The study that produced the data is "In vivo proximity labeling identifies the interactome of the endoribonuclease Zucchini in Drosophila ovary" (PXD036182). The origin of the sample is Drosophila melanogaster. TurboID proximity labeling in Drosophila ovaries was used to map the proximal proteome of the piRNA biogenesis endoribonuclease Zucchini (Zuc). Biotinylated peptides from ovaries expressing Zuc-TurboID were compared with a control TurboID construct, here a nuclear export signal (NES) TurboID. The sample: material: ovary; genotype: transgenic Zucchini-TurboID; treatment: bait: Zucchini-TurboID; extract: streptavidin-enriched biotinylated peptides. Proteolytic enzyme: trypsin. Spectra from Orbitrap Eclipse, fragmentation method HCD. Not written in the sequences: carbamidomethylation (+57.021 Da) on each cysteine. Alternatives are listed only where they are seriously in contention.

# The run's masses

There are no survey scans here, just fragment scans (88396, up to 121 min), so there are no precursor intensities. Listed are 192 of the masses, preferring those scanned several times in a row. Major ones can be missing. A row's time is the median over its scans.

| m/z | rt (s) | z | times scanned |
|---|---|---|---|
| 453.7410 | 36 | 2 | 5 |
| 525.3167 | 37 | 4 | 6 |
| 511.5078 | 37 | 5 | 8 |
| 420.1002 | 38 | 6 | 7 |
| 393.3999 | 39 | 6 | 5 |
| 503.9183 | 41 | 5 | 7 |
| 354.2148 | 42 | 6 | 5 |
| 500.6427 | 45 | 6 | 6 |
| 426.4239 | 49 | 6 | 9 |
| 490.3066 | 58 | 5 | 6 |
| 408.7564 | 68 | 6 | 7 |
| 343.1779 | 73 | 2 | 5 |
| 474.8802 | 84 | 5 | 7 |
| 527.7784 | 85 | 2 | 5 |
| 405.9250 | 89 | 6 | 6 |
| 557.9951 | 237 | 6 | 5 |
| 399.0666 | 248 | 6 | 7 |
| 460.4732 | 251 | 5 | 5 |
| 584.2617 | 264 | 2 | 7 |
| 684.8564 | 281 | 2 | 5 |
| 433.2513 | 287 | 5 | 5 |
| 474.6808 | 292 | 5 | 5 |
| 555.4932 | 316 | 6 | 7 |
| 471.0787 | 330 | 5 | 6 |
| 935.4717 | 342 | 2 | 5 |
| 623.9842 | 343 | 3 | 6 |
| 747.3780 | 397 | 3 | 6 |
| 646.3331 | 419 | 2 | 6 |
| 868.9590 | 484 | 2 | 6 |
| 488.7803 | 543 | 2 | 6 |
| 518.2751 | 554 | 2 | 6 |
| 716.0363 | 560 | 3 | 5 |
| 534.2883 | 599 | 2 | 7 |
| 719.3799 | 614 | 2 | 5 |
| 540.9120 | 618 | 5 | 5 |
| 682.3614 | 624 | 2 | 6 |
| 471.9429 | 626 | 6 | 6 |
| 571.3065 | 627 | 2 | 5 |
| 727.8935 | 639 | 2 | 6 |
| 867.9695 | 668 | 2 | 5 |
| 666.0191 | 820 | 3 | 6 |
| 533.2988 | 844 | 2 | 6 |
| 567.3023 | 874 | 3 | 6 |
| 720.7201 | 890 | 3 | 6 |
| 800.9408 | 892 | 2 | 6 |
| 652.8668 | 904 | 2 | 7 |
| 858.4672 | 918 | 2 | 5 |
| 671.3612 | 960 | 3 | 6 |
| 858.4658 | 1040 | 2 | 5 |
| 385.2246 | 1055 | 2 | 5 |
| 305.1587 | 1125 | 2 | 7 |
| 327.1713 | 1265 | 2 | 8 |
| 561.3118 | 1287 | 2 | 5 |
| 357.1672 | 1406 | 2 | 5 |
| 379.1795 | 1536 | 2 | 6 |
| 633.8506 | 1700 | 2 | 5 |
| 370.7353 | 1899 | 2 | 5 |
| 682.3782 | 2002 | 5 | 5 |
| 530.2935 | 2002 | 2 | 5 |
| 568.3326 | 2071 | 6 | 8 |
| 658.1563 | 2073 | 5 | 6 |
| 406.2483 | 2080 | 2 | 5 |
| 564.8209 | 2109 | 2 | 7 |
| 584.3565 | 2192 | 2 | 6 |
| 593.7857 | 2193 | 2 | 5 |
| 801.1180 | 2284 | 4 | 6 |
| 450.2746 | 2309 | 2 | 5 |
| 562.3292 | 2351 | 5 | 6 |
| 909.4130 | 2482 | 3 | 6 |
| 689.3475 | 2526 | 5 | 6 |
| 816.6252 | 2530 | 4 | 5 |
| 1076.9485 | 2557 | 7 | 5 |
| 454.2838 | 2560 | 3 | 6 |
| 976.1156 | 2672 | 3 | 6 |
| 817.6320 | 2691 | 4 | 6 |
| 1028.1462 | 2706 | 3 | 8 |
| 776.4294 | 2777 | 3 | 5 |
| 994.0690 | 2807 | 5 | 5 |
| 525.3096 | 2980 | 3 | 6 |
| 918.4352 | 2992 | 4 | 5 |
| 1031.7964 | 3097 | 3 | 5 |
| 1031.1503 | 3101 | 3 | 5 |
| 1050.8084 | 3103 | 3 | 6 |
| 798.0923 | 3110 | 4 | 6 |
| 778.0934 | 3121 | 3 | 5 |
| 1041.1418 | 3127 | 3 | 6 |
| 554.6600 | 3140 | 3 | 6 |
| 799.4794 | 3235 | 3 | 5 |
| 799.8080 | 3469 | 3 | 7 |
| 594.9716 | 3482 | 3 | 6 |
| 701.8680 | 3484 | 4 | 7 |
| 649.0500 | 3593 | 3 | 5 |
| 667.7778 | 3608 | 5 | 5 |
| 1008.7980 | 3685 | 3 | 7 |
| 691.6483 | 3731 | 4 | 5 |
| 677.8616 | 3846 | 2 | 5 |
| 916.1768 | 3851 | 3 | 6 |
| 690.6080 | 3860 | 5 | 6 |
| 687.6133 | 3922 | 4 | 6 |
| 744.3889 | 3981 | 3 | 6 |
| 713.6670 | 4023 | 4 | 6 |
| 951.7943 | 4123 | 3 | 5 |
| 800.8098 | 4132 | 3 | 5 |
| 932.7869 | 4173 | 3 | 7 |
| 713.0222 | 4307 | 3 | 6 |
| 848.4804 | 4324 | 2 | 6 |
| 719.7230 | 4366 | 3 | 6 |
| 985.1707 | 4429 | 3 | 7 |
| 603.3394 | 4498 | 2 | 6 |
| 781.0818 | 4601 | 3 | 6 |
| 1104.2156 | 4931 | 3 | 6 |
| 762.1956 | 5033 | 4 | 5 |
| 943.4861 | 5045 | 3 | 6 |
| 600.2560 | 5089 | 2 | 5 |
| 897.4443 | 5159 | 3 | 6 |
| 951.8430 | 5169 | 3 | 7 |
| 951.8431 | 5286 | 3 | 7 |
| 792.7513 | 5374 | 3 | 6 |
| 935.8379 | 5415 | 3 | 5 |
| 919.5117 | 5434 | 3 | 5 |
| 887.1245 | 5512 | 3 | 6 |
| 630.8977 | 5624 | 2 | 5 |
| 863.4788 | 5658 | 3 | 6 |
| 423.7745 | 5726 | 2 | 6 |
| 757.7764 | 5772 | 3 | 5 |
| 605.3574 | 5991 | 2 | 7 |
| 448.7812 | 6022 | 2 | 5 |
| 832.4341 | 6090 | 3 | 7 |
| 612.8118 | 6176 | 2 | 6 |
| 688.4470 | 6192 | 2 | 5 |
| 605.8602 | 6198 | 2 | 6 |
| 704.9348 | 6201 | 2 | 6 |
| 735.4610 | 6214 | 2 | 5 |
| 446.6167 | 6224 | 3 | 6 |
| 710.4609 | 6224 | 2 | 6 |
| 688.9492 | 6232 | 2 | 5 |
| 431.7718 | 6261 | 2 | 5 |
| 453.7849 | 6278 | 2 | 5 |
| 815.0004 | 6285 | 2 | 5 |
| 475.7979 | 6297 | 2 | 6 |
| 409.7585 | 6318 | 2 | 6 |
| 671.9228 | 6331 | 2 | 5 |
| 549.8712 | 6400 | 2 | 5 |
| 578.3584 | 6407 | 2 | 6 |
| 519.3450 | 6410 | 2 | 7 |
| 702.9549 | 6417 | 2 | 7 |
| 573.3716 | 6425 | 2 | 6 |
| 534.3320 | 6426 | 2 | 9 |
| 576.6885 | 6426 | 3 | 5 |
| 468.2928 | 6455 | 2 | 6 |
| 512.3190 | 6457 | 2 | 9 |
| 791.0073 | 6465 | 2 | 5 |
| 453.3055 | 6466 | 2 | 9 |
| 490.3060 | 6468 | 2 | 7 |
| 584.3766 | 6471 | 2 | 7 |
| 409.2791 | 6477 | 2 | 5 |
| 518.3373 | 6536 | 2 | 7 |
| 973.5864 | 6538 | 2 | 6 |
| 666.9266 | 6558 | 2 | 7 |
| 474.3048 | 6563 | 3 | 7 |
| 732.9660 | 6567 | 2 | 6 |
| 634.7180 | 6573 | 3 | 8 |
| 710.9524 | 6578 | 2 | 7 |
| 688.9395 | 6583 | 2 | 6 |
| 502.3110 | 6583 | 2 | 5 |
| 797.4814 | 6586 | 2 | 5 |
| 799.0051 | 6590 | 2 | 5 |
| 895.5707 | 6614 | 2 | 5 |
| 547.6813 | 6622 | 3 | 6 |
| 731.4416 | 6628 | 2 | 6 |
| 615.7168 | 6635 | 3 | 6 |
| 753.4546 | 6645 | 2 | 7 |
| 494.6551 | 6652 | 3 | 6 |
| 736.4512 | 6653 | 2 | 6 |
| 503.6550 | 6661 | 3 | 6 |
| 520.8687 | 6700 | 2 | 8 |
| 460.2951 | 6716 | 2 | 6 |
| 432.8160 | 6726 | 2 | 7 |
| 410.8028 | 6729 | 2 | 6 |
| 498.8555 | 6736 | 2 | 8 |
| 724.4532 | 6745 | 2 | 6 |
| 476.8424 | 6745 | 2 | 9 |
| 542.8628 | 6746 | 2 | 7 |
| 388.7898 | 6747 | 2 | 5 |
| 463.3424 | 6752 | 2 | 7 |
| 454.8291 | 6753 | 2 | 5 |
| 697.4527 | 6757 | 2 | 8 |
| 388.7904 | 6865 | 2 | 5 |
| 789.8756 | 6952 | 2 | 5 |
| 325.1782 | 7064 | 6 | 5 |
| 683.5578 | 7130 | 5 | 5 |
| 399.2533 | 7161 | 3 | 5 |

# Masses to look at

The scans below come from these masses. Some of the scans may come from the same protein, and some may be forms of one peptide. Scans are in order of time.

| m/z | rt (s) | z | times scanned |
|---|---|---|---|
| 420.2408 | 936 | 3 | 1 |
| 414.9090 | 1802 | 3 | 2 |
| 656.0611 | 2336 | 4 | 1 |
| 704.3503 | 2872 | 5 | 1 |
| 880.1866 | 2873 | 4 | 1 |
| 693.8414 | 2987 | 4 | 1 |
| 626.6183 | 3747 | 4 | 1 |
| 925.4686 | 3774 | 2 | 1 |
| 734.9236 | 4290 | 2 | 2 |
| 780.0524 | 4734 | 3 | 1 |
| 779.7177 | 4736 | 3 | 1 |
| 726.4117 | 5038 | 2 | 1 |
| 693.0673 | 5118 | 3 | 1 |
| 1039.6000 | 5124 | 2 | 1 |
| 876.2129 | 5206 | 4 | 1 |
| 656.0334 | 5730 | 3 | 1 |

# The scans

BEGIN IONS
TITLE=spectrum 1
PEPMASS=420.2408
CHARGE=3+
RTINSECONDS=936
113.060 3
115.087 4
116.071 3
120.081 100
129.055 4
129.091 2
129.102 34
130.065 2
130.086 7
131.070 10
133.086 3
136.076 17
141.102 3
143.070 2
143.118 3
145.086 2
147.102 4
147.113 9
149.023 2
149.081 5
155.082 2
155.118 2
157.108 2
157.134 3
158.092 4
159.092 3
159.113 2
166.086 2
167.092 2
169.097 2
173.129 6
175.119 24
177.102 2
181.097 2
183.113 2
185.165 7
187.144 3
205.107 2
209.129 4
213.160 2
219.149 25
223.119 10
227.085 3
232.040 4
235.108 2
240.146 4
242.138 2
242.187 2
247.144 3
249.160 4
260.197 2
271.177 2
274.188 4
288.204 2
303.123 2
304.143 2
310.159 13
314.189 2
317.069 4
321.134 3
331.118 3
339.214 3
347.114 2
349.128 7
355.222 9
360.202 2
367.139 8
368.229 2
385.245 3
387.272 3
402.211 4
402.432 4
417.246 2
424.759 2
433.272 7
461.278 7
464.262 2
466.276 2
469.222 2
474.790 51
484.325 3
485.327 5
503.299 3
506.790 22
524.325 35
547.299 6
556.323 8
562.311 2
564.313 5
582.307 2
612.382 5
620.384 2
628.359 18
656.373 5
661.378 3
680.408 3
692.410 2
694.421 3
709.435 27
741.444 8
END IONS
Potential peptides:
* FVM[Oxidation]RPPQVLR, firm, 99%
Peak assignments: 120.08 imm F | 474.79 y8-CH4SO++ | 524.33 y9-CH4SO++ | 709.44 y6 | 219.15 a2 | 175.12 y1 | 506.79 y8++ | 355.22 y6++ | 556.32 y9++ | 433.27 y7++ | 612.38 y5 | 158.09 y1-NH3 | 387.27 y3 | 247.14 b2 | 692.41 y6-NH3 | 288.20 y2 | 424.76 y7-NH3++ | 157.11 y1-H2O | 271.18 y2-NH3

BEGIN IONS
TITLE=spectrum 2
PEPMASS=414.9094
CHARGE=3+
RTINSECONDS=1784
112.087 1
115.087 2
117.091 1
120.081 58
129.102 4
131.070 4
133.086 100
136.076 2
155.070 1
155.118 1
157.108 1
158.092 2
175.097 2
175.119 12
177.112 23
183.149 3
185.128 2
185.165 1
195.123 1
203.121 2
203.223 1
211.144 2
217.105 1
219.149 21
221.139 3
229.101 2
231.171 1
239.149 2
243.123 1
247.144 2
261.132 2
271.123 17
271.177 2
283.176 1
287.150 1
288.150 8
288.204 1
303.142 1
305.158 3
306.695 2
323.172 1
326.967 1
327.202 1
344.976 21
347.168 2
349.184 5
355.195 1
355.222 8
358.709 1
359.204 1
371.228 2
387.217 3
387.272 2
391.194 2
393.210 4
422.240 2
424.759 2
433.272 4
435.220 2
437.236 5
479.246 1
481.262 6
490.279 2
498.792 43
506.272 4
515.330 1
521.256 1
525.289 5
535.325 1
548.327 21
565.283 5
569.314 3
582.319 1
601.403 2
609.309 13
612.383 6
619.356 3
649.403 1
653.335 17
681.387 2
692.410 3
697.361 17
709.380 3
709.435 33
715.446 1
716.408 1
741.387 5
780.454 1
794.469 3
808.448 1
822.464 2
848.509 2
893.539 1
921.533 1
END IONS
Against scan 1, this peptide measures about 15.99 Da lighter. The peaks in common include scan 1's b2, y1, y2, y3, y5, y6, y6++ and y7++. Shifted by that mass, divided by the ion's charge: scan 1's y8++ to 498.79, y9++ to 548.33.
Potential peptides:
* FVMRPPQVLR, firm, 99%
Peak assignments: 120.08 imm F | 498.79 y8++ | 709.44 y6 | 219.15 a2 | 548.33 y9++ | 175.12 y1 | 355.22 y6++ | 612.38 y5 | 433.27 y7++ | 692.41 y6-NH3 | 387.22 int(VMR) | 158.09 y1-NH3 | 247.14 b2 | 306.70 y5++ | 271.18 y2-NH3 | 848.51 y7-NH3 | 422.24 int(PPQV) | 490.28 y8-NH3++ | 424.76 y7-NH3++ | 387.27 y3 | 112.09 imm R-NH3 | 288.20 y2 | 535.33 int(PPQVL) | 515.33 y4 | 157.11 y1-H2O | 323.17 int(PPQ)

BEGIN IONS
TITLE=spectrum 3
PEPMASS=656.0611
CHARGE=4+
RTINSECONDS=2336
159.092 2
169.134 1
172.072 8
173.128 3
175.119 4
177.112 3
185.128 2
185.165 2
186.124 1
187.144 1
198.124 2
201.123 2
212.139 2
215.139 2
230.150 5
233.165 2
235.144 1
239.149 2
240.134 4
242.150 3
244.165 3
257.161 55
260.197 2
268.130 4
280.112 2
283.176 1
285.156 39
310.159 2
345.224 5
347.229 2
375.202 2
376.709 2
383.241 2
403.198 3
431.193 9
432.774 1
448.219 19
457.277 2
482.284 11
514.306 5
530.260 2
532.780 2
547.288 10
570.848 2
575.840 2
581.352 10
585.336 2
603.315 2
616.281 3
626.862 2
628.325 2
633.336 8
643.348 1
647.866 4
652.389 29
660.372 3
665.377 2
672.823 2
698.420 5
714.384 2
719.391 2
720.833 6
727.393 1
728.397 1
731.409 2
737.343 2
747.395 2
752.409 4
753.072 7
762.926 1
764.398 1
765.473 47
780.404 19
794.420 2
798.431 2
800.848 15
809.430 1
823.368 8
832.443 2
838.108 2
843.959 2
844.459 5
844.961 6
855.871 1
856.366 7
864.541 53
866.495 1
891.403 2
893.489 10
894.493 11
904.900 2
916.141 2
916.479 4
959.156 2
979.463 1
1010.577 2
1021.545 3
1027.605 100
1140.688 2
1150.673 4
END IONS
Potential peptides:
* DTRLFFLQCESCGSRCSVASIK, good, 90%
Peak assignments: 780.40 b6 | 800.85 y14++ | 893.49 b7 | 633.34 b5 | 856.37 y15-NH3++ | 720.83 y13++ | 752.41 a6 | 1021.55 b8 | 201.12 y4-NH3++ | 532.78 y10++ | 347.23 y3 | 260.20 y2 | 764.40 y7 | 855.87 y15-H2O++

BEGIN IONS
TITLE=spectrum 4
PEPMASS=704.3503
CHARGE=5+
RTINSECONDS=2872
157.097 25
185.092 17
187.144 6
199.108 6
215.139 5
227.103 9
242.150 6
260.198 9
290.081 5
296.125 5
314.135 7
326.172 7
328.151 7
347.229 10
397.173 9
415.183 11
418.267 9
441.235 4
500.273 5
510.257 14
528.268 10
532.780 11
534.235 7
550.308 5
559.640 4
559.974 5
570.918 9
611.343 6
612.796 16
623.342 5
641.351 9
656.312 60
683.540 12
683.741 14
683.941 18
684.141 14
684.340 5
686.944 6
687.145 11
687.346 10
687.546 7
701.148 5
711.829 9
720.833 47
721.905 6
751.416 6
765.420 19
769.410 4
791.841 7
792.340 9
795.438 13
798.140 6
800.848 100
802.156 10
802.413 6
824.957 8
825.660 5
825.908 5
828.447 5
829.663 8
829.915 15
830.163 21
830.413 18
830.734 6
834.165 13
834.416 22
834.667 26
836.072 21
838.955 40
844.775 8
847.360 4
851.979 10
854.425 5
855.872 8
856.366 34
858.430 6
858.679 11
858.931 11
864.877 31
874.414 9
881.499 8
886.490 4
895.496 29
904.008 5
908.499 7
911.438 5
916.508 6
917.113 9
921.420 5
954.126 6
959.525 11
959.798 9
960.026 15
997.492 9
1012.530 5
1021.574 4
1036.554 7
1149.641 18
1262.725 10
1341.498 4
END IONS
Against scan 3, the neutral mass is about 896.50 Da heavier. The peaks in common include that scan's y2, y3, y10++, y13++ and y14++.
Potential peptides:
* SPETILQKDTRLFFLQCESCGSRCSVASIK, firm, 99%
Peak assignments: 800.85 y14++ | 656.31 y12++ | 720.83 y13++ | 838.96 b14++ | 856.37 y15-NH3++ | 864.88 y15++ | 895.50 b15++ | 157.10 a2 | 836.07 y21+++ | 765.42 b13++ | 185.09 b2 | 612.80 y11++ | 960.03 b16++ M+1 | 510.26 b5-H2O | 415.18 b4 | 687.15 y29^5 M+1 | 532.78 y10++ | 959.53 b16++ | 687.35 y29^5 M+2 | 528.27 b5 | 347.23 y3 | 397.17 b4-H2O | 959.80 y24+++ | 997.49 y25+++ | 874.41 y22+++ | 260.20 y2 | 418.27 y4 | 711.83 y13-H2O++ | 227.10 int(PE) | 792.34 y14-NH3++ | 641.35 b6 | 917.11 y23+++ | 855.87 y15-H2O++ | 534.24 y14+++ | 791.84 y14-H2O++ | 314.14 b3 | 687.55 y29^5 M+3 | 328.15 int(PET) | 187.14 int(TI-CO) | 686.94 y29^5 | 242.15 int(LQ) | 199.11 int(PE-CO) | 290.08 int(CE) | 559.97 b14+++ M+1 | 623.34 b6-H2O | 1012.53 b9 | 296.13 b3-H2O | 921.42 y16++ | 500.27 a5 | 215.14 int(TI) | 559.64 b14+++ | 769.41 b7 | 886.49 b15-H2O++ | 441.24 int(PETI)

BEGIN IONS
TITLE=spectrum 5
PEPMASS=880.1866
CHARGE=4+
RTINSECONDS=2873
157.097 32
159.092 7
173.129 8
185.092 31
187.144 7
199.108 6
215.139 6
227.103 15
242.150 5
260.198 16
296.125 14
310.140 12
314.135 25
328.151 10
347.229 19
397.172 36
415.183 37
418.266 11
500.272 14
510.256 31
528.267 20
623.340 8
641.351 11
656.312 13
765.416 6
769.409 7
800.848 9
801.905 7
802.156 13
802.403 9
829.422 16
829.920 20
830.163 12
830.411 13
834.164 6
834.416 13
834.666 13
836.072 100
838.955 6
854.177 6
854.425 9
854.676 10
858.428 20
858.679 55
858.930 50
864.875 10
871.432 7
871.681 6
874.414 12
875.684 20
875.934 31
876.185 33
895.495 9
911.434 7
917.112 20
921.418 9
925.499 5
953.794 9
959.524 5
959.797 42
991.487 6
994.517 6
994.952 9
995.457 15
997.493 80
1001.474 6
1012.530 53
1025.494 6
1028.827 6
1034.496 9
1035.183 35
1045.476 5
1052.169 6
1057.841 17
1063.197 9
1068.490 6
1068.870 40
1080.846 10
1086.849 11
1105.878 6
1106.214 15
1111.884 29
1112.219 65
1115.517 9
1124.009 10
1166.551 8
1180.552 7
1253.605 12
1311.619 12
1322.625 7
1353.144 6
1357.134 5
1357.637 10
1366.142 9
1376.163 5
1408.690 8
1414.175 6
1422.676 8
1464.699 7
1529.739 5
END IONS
Same neutral mass as scan 4, at another charge and at about the same time. The peaks in common include scan 4's y14++, y15++, y16++, y21+++, y22+++, y23+++, y24+++ and y25+++.
Potential peptides:
* SPETILQKDTRLFFLQCESCGSRCSVASIK, firm, 99%
Peak assignments: 836.07 y21+++ | 997.49 y25+++ | 1112.22 y28+++ M+1 | 858.68 y29++++ M+1 | 1012.53 b9 | 858.93 y29++++ M+2 | 959.80 y24+++ | 1068.87 y27+++ | 415.18 b4 | 397.17 b4-H2O | 1035.18 y26+++ | 876.19 prec-NH3++++ M+1 | 157.10 a2 | 510.26 b5-H2O | 875.93 prec-NH3++++ | 185.09 b2 | 1111.88 y28+++ | 314.14 b3 | 528.27 b5 | 858.43 y29++++ | 917.11 y23+++ | 875.68 prec-H2O++++ | 347.23 y3 | 1057.84 b27+++ | 260.20 y2 | 995.46 y17++ M+1 | 227.10 int(PE) | 296.13 b3-H2O | 500.27 a5 | 802.16 y27++++ M+1 | 656.31 y12++ | 834.42 y28++++ M+1 | 834.67 y28++++ M+2 | 874.41 y22+++ | 1253.61 y21++ | 310.14 int(PET-H2O) | 1311.62 y12 | 641.35 b6 | 1086.85 b28+++ | 418.27 y4 | 328.15 int(PET) | 864.88 y15++ | 800.85 y14++ | 895.50 b15++ | 921.42 y16++ | 802.40 y27++++ M+2 | 994.95 y17++ | 623.34 b6-H2O | 769.41 b7 | 187.14 int(TI-CO) | 801.91 y27++++ | 765.42 b13++ | 199.11 int(PE-CO) | 215.14 int(TI) | 1068.49 y18++ | 994.52 b9-H2O | 838.96 b14++ | 834.16 y28++++ | 242.15 int(LQ) | 959.52 b16++

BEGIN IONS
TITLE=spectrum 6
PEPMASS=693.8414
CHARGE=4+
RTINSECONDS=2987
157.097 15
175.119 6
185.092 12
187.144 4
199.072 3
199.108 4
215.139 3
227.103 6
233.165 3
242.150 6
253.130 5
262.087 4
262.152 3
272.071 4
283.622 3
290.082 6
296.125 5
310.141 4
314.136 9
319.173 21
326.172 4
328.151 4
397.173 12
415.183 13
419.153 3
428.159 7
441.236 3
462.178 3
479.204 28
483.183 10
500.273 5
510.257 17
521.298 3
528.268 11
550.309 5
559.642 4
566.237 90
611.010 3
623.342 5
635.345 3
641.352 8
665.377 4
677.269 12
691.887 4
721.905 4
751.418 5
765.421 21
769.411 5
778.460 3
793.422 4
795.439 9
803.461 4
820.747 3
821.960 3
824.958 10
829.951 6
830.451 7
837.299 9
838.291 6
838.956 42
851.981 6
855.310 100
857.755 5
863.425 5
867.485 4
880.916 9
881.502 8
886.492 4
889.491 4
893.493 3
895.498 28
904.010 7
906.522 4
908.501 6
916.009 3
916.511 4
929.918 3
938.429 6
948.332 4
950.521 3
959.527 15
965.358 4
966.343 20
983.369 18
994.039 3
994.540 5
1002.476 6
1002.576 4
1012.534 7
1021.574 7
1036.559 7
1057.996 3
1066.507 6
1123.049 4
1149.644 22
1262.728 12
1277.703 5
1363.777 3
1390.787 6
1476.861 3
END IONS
Compared with scan 4, the neutral mass is about 745.38 Da lighter. The peaks in common include scan 4's b6, b7, b9, b13++, b14++, b14+++, b15++ and b16++. Moved by the same mass, divided by the ion's charge: scan 4's y12++ to 283.62 (y5++ here), y14++ to 428.16 (y7++ here).
Potential peptides:
* SPETILQKDTRLFFLQCESCGSR, firm, 99%
Peak assignments: 855.31 y7 | 566.24 y5 | 838.96 b14++ | 479.20 y4 | 895.50 b15++ | 765.42 b13++ | 319.17 y3 | 966.34 y8-NH3 | 983.37 y8 | 510.26 b5-H2O | 157.10 a2 | 959.53 b16++ | 415.18 b4 | 397.17 b4-H2O | 185.09 b2 | 677.27 y6-H2O | 528.27 b5 | 483.18 y8-H2O++ | 837.30 y7-H2O | 314.14 b3 | 880.92 y14++ | 641.35 b6 | 1012.53 b9 | 830.45 b14-NH3++ | 428.16 y7++ | 938.43 y15++ | 838.29 y7-NH3 | 829.95 b14-H2O++ | 290.08 int(CE) | 175.12 y1 | 1002.48 y16++ | 227.10 int(PE) | 242.15 int(LQ) | 1066.51 y17++ | 500.27 a5 | 769.41 b7 | 623.34 b6-H2O | 296.13 b3-H2O | 863.43 y21+++ | 886.49 b15-H2O++ | 272.07 int(CE-H2O) | 328.15 int(PET) | 691.89 b12++ | 1123.05 y18++ | 310.14 int(PET-H2O) | 199.11 int(PE-CO) | 965.36 y8-H2O | 187.14 int(TI-CO) | 262.09 int(CE-CO) | 559.64 b14+++ | 462.18 y4-NH3 | 1058.00 y17-NH3++ | 635.35 b11++ | 441.24 int(PETI) | 419.15 y7-H2O++ | 215.14 int(TI) | 950.52 b16-H2O++ | 262.15 y2 | 283.62 y5++ | 929.92 y15-NH3++

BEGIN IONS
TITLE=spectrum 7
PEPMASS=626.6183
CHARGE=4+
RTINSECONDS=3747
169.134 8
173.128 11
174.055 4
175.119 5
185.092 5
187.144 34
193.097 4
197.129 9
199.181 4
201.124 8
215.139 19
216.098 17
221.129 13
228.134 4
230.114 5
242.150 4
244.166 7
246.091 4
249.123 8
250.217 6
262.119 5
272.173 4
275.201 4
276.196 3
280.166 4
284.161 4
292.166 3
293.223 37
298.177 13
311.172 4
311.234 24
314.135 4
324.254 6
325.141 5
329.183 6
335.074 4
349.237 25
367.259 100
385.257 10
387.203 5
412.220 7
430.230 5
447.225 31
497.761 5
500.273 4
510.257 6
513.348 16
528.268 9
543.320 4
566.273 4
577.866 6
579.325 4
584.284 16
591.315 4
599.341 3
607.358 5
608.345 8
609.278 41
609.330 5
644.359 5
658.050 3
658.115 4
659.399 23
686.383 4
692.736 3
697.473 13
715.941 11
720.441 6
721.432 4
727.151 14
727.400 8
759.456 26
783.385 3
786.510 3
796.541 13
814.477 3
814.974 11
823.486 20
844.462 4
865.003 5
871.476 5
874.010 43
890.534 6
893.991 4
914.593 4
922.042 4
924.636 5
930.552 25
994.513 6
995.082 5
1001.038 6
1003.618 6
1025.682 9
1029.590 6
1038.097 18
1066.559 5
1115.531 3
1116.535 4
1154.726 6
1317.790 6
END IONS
Potential peptides:
* LTTLSQITQSLYETKVALKLPR, firm, 99%
Peak assignments: 874.01 y15++ | 187.14 a2 | 759.46 y13++ | 930.55 y16++ | 349.24 y6++ | 659.40 y11++ | 823.49 y14++ | 215.14 b2 | 1038.10 y18++ | 513.35 y4 | 298.18 b3-H2O | 697.47 y6 | 796.54 y7 | 715.94 y12++ | 814.97 y14-NH3++ | 385.26 y3 | 197.13 b2-H2O | 1025.68 y9 | 1317.79 y11 | 577.87 y10++ | 1029.59 y18-NH3++ | 329.18 int(LSQ) | 1154.73 y10 | 644.36 b6 | 924.64 y8 | 430.23 int(TLSQ) | 175.12 y1 | 865.00 y15-H2O++ | 272.17 y2 | 922.04 y16-NH3++ | 311.17 int(LSQ-H2O) | 814.48 y14-H2O++

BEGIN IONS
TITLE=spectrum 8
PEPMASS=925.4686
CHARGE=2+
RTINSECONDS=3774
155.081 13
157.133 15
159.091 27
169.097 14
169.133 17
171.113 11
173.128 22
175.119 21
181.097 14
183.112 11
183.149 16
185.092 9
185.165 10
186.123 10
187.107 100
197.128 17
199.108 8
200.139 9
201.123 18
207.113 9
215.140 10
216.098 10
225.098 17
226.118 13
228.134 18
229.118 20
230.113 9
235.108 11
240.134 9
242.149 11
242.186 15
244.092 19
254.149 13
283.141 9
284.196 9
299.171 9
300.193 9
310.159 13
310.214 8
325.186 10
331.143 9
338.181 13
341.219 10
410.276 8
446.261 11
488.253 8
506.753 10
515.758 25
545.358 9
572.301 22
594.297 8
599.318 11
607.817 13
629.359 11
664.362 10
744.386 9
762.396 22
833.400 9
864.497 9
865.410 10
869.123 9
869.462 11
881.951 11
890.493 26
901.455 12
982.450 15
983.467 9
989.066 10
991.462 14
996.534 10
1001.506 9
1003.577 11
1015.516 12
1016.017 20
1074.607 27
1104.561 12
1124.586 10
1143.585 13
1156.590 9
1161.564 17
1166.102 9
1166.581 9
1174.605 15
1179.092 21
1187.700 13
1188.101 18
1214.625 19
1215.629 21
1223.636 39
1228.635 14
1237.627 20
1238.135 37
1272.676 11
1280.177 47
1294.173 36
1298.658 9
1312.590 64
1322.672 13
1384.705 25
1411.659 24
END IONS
Potential peptides:
* ALGPVVGCIAFWCVGSR isolated at M+1, tentative, 60%
Peak assignments: 1312.59 y11 | 159.09 imm W | 1411.66 y12 | 175.12 y1 | 982.45 y8 | 157.13 a2 | 242.15 b3

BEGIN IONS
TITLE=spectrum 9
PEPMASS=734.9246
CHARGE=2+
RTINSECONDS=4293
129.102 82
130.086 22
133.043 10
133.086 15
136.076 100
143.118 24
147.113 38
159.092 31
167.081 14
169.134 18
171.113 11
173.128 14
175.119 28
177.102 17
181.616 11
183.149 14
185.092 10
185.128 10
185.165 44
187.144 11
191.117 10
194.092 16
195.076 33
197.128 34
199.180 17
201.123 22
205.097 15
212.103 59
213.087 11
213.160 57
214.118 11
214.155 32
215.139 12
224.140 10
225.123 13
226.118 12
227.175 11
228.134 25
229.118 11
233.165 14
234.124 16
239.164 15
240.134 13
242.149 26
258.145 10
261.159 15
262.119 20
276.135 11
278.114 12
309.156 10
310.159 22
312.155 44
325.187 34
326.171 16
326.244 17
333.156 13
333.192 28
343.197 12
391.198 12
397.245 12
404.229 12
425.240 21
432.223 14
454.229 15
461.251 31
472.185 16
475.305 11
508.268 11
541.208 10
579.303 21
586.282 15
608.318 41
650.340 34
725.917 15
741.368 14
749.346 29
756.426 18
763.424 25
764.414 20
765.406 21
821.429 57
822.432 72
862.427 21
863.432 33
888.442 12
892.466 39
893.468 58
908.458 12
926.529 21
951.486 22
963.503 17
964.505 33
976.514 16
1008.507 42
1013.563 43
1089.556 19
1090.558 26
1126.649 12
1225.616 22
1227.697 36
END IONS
Potential peptides:
* QLTLSGIYSFIVK, firm, 99%
Peak assignments: 136.08 imm Y | 129.10 y1-H2O | 1013.56 y9 | 147.11 y1 | 1227.70 y11 | 325.19 b3-H2O | 214.16 a2 | 242.15 b2 | 130.09 y1-NH3 | 926.53 y8 | 756.43 y6 | 326.17 b3-NH3 | 725.92 prec-H2O++ | 240.13 int(LSG-H2O) | 225.12 b2-NH3 | 343.20 b3 | 1126.65 y10 | 224.14 b2-H2O | 258.15 int(LSG)
Likely interfering peptide: DDKINYLIGGFAAGGVFGAWK (3+, m/z 733.71): 333.19 y2 | 404.23 y3 | 461.25 y4 | 586.28 b5 | 608.32 y5 | 749.35 b6 | 821.43 y8 | 862.43 b7 | 892.47 y9 | 963.50 y10 | 1089.56 b10

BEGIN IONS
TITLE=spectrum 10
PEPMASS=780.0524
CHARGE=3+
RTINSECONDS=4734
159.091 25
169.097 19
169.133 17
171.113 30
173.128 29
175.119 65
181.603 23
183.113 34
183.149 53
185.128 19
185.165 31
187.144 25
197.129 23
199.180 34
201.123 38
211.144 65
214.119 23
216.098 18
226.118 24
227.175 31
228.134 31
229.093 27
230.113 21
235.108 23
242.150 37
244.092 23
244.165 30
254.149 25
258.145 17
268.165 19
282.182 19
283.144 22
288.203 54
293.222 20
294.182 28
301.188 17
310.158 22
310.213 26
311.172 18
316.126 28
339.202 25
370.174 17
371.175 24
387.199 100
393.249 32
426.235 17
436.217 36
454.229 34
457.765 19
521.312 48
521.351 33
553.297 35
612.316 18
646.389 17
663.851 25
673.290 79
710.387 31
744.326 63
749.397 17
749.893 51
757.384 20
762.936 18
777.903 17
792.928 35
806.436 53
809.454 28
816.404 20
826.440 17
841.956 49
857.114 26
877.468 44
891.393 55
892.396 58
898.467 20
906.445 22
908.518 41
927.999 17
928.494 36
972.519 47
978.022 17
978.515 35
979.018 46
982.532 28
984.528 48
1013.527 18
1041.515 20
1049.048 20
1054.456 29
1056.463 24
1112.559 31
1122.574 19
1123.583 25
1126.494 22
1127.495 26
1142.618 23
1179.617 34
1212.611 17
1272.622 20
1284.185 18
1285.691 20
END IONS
Potential peptides:
* VTQPICLIGVMAYFAGNDPDR isolated at M+1, good, 90%
Peak assignments: 387.20 y3 | 673.29 y6 | 175.12 y1 | 744.33 y7 | 892.40 y8 M+1 | 891.39 y8 | 521.31 b5-H2O | 201.12 b2 | 183.11 b2-H2O | 173.13 a2 | 1054.46 y9 | 982.53 b9 | 339.20 int(QPI) | 371.18 int(PIC) | 311.17 b3-H2O | 301.19 a3 | 370.17 y3-NH3 | 426.24 b4

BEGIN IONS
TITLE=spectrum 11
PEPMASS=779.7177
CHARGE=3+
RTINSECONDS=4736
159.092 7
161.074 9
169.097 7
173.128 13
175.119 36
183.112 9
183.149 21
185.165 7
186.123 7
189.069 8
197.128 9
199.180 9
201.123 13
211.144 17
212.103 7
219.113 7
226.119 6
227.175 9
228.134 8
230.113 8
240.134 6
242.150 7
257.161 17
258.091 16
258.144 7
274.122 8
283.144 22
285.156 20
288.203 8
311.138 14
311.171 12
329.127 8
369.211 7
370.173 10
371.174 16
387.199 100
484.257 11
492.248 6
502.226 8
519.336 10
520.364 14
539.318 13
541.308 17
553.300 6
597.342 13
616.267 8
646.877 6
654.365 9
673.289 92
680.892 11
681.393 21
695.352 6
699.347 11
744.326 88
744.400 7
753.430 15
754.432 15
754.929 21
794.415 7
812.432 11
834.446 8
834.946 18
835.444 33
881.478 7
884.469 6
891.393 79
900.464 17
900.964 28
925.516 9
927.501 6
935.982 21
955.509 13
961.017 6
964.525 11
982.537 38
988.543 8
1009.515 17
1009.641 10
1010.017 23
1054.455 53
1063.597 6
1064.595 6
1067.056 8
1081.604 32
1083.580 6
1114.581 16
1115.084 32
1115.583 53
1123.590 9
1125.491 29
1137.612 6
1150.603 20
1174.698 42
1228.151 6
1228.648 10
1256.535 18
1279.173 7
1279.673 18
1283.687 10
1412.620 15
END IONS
Potential peptides:
* VTQPICLIGVMAYFAGNDPDR, firm, 99%
Peak assignments: 387.20 y3 | 673.29 y6 | 744.33 y7 | 891.39 y8 | 1054.46 y9 | 982.54 b9 | 175.12 y1 | 1081.60 b10 | 1125.49 y10 | 283.14 int(YF-CO) | 183.15 int(PI-CO) | 1256.54 y11 | 211.14 int(PI) | 371.17 int(PIC) | 1412.62 y13 | 311.14 int(YF) | 539.32 b5 | 173.13 a2 | 201.12 b2 | 597.34 int(PICLI) | 311.17 b3-H2O | 812.43 b7 | 699.35 b6 | 964.53 b9-H2O | 484.26 int(PICL) | 370.17 y3-NH3 | 1283.69 b12 | 227.18 int(LI) | 925.52 b8 | 183.11 b2-H2O | 654.37 int(PICLIG) | 199.18 int(LI-CO) | 502.23 y4 | 616.27 y5 | 230.11 int(TQ) | 274.12 int(IC) | 219.11 int(FA) | 212.10 int(TQ-H2O) | 794.42 b7-H2O | 226.12 int(QP) | 1064.60 b10-H2O M+1 | 1063.60 b10-H2O

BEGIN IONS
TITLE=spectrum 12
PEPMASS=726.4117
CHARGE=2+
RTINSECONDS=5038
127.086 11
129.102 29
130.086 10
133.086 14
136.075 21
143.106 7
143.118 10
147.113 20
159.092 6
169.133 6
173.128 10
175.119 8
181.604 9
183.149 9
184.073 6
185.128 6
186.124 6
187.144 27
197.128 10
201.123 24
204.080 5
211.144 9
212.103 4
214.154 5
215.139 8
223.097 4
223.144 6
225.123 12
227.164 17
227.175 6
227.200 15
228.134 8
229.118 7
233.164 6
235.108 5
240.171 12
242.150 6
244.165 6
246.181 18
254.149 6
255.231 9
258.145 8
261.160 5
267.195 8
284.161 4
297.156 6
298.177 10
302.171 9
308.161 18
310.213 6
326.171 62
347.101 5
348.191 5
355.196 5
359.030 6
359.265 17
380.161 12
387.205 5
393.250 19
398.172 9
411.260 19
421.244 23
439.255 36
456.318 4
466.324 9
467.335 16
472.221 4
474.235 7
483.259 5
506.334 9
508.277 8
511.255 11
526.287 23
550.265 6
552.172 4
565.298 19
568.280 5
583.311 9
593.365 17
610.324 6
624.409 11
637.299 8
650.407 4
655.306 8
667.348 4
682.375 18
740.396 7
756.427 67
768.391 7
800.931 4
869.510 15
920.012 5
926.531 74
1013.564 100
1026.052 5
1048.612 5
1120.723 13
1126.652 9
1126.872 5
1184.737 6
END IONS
Against scan 9, this peptide measures about 17.03 Da lighter. Shared peaks include scan 9's y1, y6, y8, y9 and y10. Moved by the same mass: scan 9's b2 to 225.12, b3 to 326.17.
Potential peptides:
* [Gln->pyro-Glu]-QLTLSGIYSFIVK, firm, 99%
Peak assignments: 1013.56 y9 | 926.53 y8 | 756.43 y6 | 326.17 b3 | 439.26 b4 | 129.10 y1-H2O | 187.14 int(LT-CO) | 201.12 int(LS) | 526.29 b5 | 421.24 b4-H2O | 136.08 imm Y | 147.11 y1 | 565.30 b6-H2O | 411.26 a4 | 246.18 y2 | 308.16 b3-H2O | 359.27 y3 | 593.37 y5 | 869.51 y7 | 380.16 int(YSF-H2O) | 225.12 b2 | 511.26 int(IYSF) | 173.13 int(LS-CO) | 298.18 a3 | 130.09 y1-NH3 | 197.13 a2 | 1126.65 y10 | 506.33 y4 | 302.17 int(TLS) | 398.17 int(YSF) | 583.31 b6 | 258.15 int(LSG) | 508.28 b5-H2O | 215.14 int(LT) | 233.16 int(FI-CO) | 235.11 int(SF) | 348.19 int(SFI) | 261.16 int(FI) | 284.16 int(TLS-H2O)

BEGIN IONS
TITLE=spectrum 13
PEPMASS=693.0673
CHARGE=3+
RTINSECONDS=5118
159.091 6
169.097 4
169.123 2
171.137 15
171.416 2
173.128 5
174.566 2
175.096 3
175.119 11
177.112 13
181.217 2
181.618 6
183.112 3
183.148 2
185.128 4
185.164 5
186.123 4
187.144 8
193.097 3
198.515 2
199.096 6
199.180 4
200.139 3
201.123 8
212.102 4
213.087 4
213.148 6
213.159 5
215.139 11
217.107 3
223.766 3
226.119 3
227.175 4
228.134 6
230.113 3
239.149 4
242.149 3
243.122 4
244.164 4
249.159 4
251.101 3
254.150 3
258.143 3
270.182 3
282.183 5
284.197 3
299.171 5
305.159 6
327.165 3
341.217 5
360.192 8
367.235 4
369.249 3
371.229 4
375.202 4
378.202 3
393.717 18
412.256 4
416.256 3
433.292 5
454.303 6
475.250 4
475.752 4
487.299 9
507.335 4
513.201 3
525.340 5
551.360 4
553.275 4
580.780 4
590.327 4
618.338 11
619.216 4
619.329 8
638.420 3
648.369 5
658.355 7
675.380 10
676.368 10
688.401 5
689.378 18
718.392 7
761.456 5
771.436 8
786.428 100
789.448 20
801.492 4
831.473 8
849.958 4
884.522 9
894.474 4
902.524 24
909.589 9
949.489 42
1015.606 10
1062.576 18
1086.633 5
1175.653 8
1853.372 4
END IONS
Potential peptides:
* ITYIAGGLLLIYPAMALQR, firm, 99%
Peak assignments: 786.43 y7 | 949.49 y8 | 902.52 b9 | 789.45 b8 | 393.72 y7++ | 689.38 y6 | 1062.58 y9 | 215.14 b2 | 618.34 y5 | 175.12 y1 | 676.37 b7 | 1015.61 b10 | 884.52 b9-H2O | 487.30 y4 | 360.19 b3-H2O | 771.44 b8-H2O | 1175.65 y10 | 187.14 a2 | 658.36 b7-H2O | 228.13 int(GGL) | 341.22 int(GGLL) | 761.46 a8 | 299.17 int(IAGG) | 648.37 a7 | 185.13 int(IA) | 475.75 y8++ M+1 | 227.18 int(LL) | 199.18 int(LL-CO) | 475.25 y8++ | 169.10 int(PA) | 242.15 int(LQ) | 284.20 int(GLL) | 378.20 b3 | 416.26 y3

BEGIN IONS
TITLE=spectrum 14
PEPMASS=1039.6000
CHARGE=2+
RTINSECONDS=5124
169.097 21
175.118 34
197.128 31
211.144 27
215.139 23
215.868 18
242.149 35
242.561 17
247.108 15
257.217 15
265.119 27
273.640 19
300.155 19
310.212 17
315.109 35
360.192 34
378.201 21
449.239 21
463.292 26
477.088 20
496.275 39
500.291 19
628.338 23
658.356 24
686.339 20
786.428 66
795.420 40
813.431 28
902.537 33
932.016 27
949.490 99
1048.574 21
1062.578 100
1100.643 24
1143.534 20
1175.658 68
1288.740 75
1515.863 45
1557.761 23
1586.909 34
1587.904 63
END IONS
Potential peptides:
* ITYIAGGLLLIYPAMALQR isolated at M+1, firm, 99%
Peak assignments: 1062.58 y9 | 949.49 y8 | 1288.74 y11 | 1175.66 y10 | 786.43 y7 | 1587.90 y15 M+1 | 1515.86 y14 | 242.15 int(LQ) | 1586.91 y15 | 360.19 b3-H2O | 175.12 y1 | 902.54 b9 | 197.13 b2-H2O | 265.12 int(TY) | 932.02 y17++ | 658.36 b7-H2O | 215.14 b2 | 449.24 int(TYIA) | 378.20 b3 | 169.10 int(PA) | 247.11 int(TY-H2O)

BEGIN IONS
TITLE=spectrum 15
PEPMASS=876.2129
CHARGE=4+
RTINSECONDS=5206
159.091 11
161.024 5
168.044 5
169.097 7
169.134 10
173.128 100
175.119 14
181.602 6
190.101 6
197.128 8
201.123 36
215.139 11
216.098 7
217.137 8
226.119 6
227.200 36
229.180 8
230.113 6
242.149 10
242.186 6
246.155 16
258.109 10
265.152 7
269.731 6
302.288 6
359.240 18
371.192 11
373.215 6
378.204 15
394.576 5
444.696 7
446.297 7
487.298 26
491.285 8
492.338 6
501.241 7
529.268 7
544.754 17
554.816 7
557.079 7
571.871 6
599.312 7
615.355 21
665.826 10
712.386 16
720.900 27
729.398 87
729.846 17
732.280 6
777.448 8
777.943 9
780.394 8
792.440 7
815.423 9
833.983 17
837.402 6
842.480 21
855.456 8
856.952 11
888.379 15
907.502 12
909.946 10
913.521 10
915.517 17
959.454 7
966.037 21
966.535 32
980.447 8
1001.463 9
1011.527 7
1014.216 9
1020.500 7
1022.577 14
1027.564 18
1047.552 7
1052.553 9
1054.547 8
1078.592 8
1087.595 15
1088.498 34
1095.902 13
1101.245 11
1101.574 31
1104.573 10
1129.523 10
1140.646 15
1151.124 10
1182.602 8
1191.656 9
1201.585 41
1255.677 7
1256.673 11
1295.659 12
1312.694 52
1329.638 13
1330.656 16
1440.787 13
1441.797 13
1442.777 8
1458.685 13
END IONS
Potential peptides:
* SLFDDRPQEIQELTYIIKGDLNALNQQIAR, firm, 99%
Peak assignments: 173.13 a2 | 729.40 y6 | 1312.69 y12 | 1201.59 b10 | 201.12 b2 | 1088.50 b9 | 966.54 y17++ M+1 | 1101.57 y28+++ M+1 | 720.90 y13++ | 487.30 y4 | 842.48 y7 | 966.04 y17++ | 615.36 y5 | 1027.56 y9 | 359.24 y3 | 729.85 b12++ | 915.52 y16++ | 544.75 b9++ | 833.98 y15++ | 246.16 y2 | 1140.65 y10 | 378.20 int(LTY) | 175.12 y1 | 1022.58 y18++ | 1441.80 y13 M+1 | 1440.79 y13 | 1458.69 b12 | 1329.64 b11 | 1295.66 y12-NH3 | 1101.25 y28+++ | 371.19 int(QEI) | 1256.67 y11 M+1 | 215.14 int(LT) | 913.52 y8 | 242.15 int(IQ) | 1151.12 y20++ | 258.11 int(QE) | 777.94 y14++ M+1 | 777.45 y14++ | 1078.59 y19-NH3++ | 491.29 int(LTYI) | 197.13 int(LT-H2O) | 1255.68 y11 | 959.45 b8 | 226.12 int(PQ) | 230.11 int(QE-CO) | 242.19 int(IK)

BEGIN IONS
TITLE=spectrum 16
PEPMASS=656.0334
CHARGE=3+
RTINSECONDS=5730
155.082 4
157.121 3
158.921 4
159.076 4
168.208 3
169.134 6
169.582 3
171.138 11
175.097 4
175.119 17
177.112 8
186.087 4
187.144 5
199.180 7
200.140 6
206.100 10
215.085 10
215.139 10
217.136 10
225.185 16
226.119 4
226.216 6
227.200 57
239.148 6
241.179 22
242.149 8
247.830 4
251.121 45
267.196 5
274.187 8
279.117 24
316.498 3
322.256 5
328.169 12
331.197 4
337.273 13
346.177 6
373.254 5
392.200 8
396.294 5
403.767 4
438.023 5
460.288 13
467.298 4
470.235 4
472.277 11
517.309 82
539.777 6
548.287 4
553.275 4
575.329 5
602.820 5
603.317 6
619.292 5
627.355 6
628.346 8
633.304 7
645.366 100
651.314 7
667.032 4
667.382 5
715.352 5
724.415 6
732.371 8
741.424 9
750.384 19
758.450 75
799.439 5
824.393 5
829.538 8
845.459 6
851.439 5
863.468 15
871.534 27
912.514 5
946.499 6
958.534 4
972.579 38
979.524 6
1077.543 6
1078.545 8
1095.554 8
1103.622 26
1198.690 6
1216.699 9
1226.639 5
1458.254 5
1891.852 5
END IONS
Potential peptides:
* MFLTTGVIMTLLQGSVVR, firm, 99%
Peak assignments: 645.37 y6 | 517.31 y5 | 758.45 y7 | 251.12 a2 | 972.58 y9 | 871.53 y8 | 1103.62 y10 | 279.12 b2 | 750.38 b7 | 175.12 y1 | 863.47 b8 | 460.29 y4 | 328.17 int(IMT-H2O) | 215.14 int(LT) | 741.42 y7-NH3 | 1216.70 y11 | 242.15 int(LQ) | 392.20 b3 | 732.37 b7-H2O | 1095.55 b10 | 274.19 y2 | 628.35 y6-NH3 | 651.31 b6 | 633.30 b6-H2O | 627.36 y6-H2O | 845.46 b8-H2O | 1198.69 y11-H2O | 1077.54 b10-H2O | 346.18 int(IMT) | 187.14 int(LT-CO) | 373.25 y3 | 186.09 int(QG) | 159.08 int(TG)

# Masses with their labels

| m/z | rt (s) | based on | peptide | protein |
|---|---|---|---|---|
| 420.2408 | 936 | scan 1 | FVM[Oxidation]RPPQVLR | eIF2beta |
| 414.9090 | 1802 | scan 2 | FVMRPPQVLR | eIF2beta |
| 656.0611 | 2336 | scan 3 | DTRLFFLQCESCGSRCSVASIK | eIF2beta |
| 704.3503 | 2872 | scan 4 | SPETILQKDTRLFFLQCESCGSRCSVASIK | eIF2beta |
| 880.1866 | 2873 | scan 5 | SPETILQKDTRLFFLQCESCGSRCSVASIK | eIF2beta |
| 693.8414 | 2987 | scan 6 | SPETILQKDTRLFFLQCESCGSR | eIF2beta |
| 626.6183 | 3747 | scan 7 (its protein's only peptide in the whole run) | LTTLSQITQSLYETKVALKLPR | Spn42Da (rests on one peptide) |
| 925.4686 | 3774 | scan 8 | ALGPVVGCIAFWCVGSR isolated at M+1 (uncertain) | rtet, if the peptide is right |
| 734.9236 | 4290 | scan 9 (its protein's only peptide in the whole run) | QLTLSGIYSFIVK | FoxK (rests on one peptide) |
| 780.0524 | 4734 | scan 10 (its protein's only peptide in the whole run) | VTQPICLIGVMAYFAGNDPDR isolated at M+1 | Mrp4 (rests on one peptide) |
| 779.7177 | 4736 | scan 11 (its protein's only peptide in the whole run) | VTQPICLIGVMAYFAGNDPDR | Mrp4 (rests on one peptide) |
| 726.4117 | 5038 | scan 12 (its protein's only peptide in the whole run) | [Gln->pyro-Glu]-QLTLSGIYSFIVK | FoxK (rests on one peptide) |
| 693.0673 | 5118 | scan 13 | ITYIAGGLLLIYPAMALQR | rtet |
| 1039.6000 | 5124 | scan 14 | ITYIAGGLLLIYPAMALQR isolated at M+1 | rtet |
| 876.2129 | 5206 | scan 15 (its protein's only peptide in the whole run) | SLFDDRPQEIQELTYIIKGDLNALNQQIAR | Syx5 (rests on one peptide) |
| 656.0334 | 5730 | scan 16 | MFLTTGVIMTLLQGSVVR | rtet |

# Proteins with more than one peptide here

- Scans 1, 2, 3, 4, 5 and 6: 4 peptides of Eukaryotic translation initiation factor 2 subunit 2 (eIF2beta, P41375). These scans cover residues 181-190 and 265-294 of its 312 residues.
- Scans 13, 14 and 16: 2 peptides of BcDNA.LD28419 (rtet, Q9V395). These scans cover residues 341-358 and 456-474 of its 477 residues. Scan 8 may belong here too.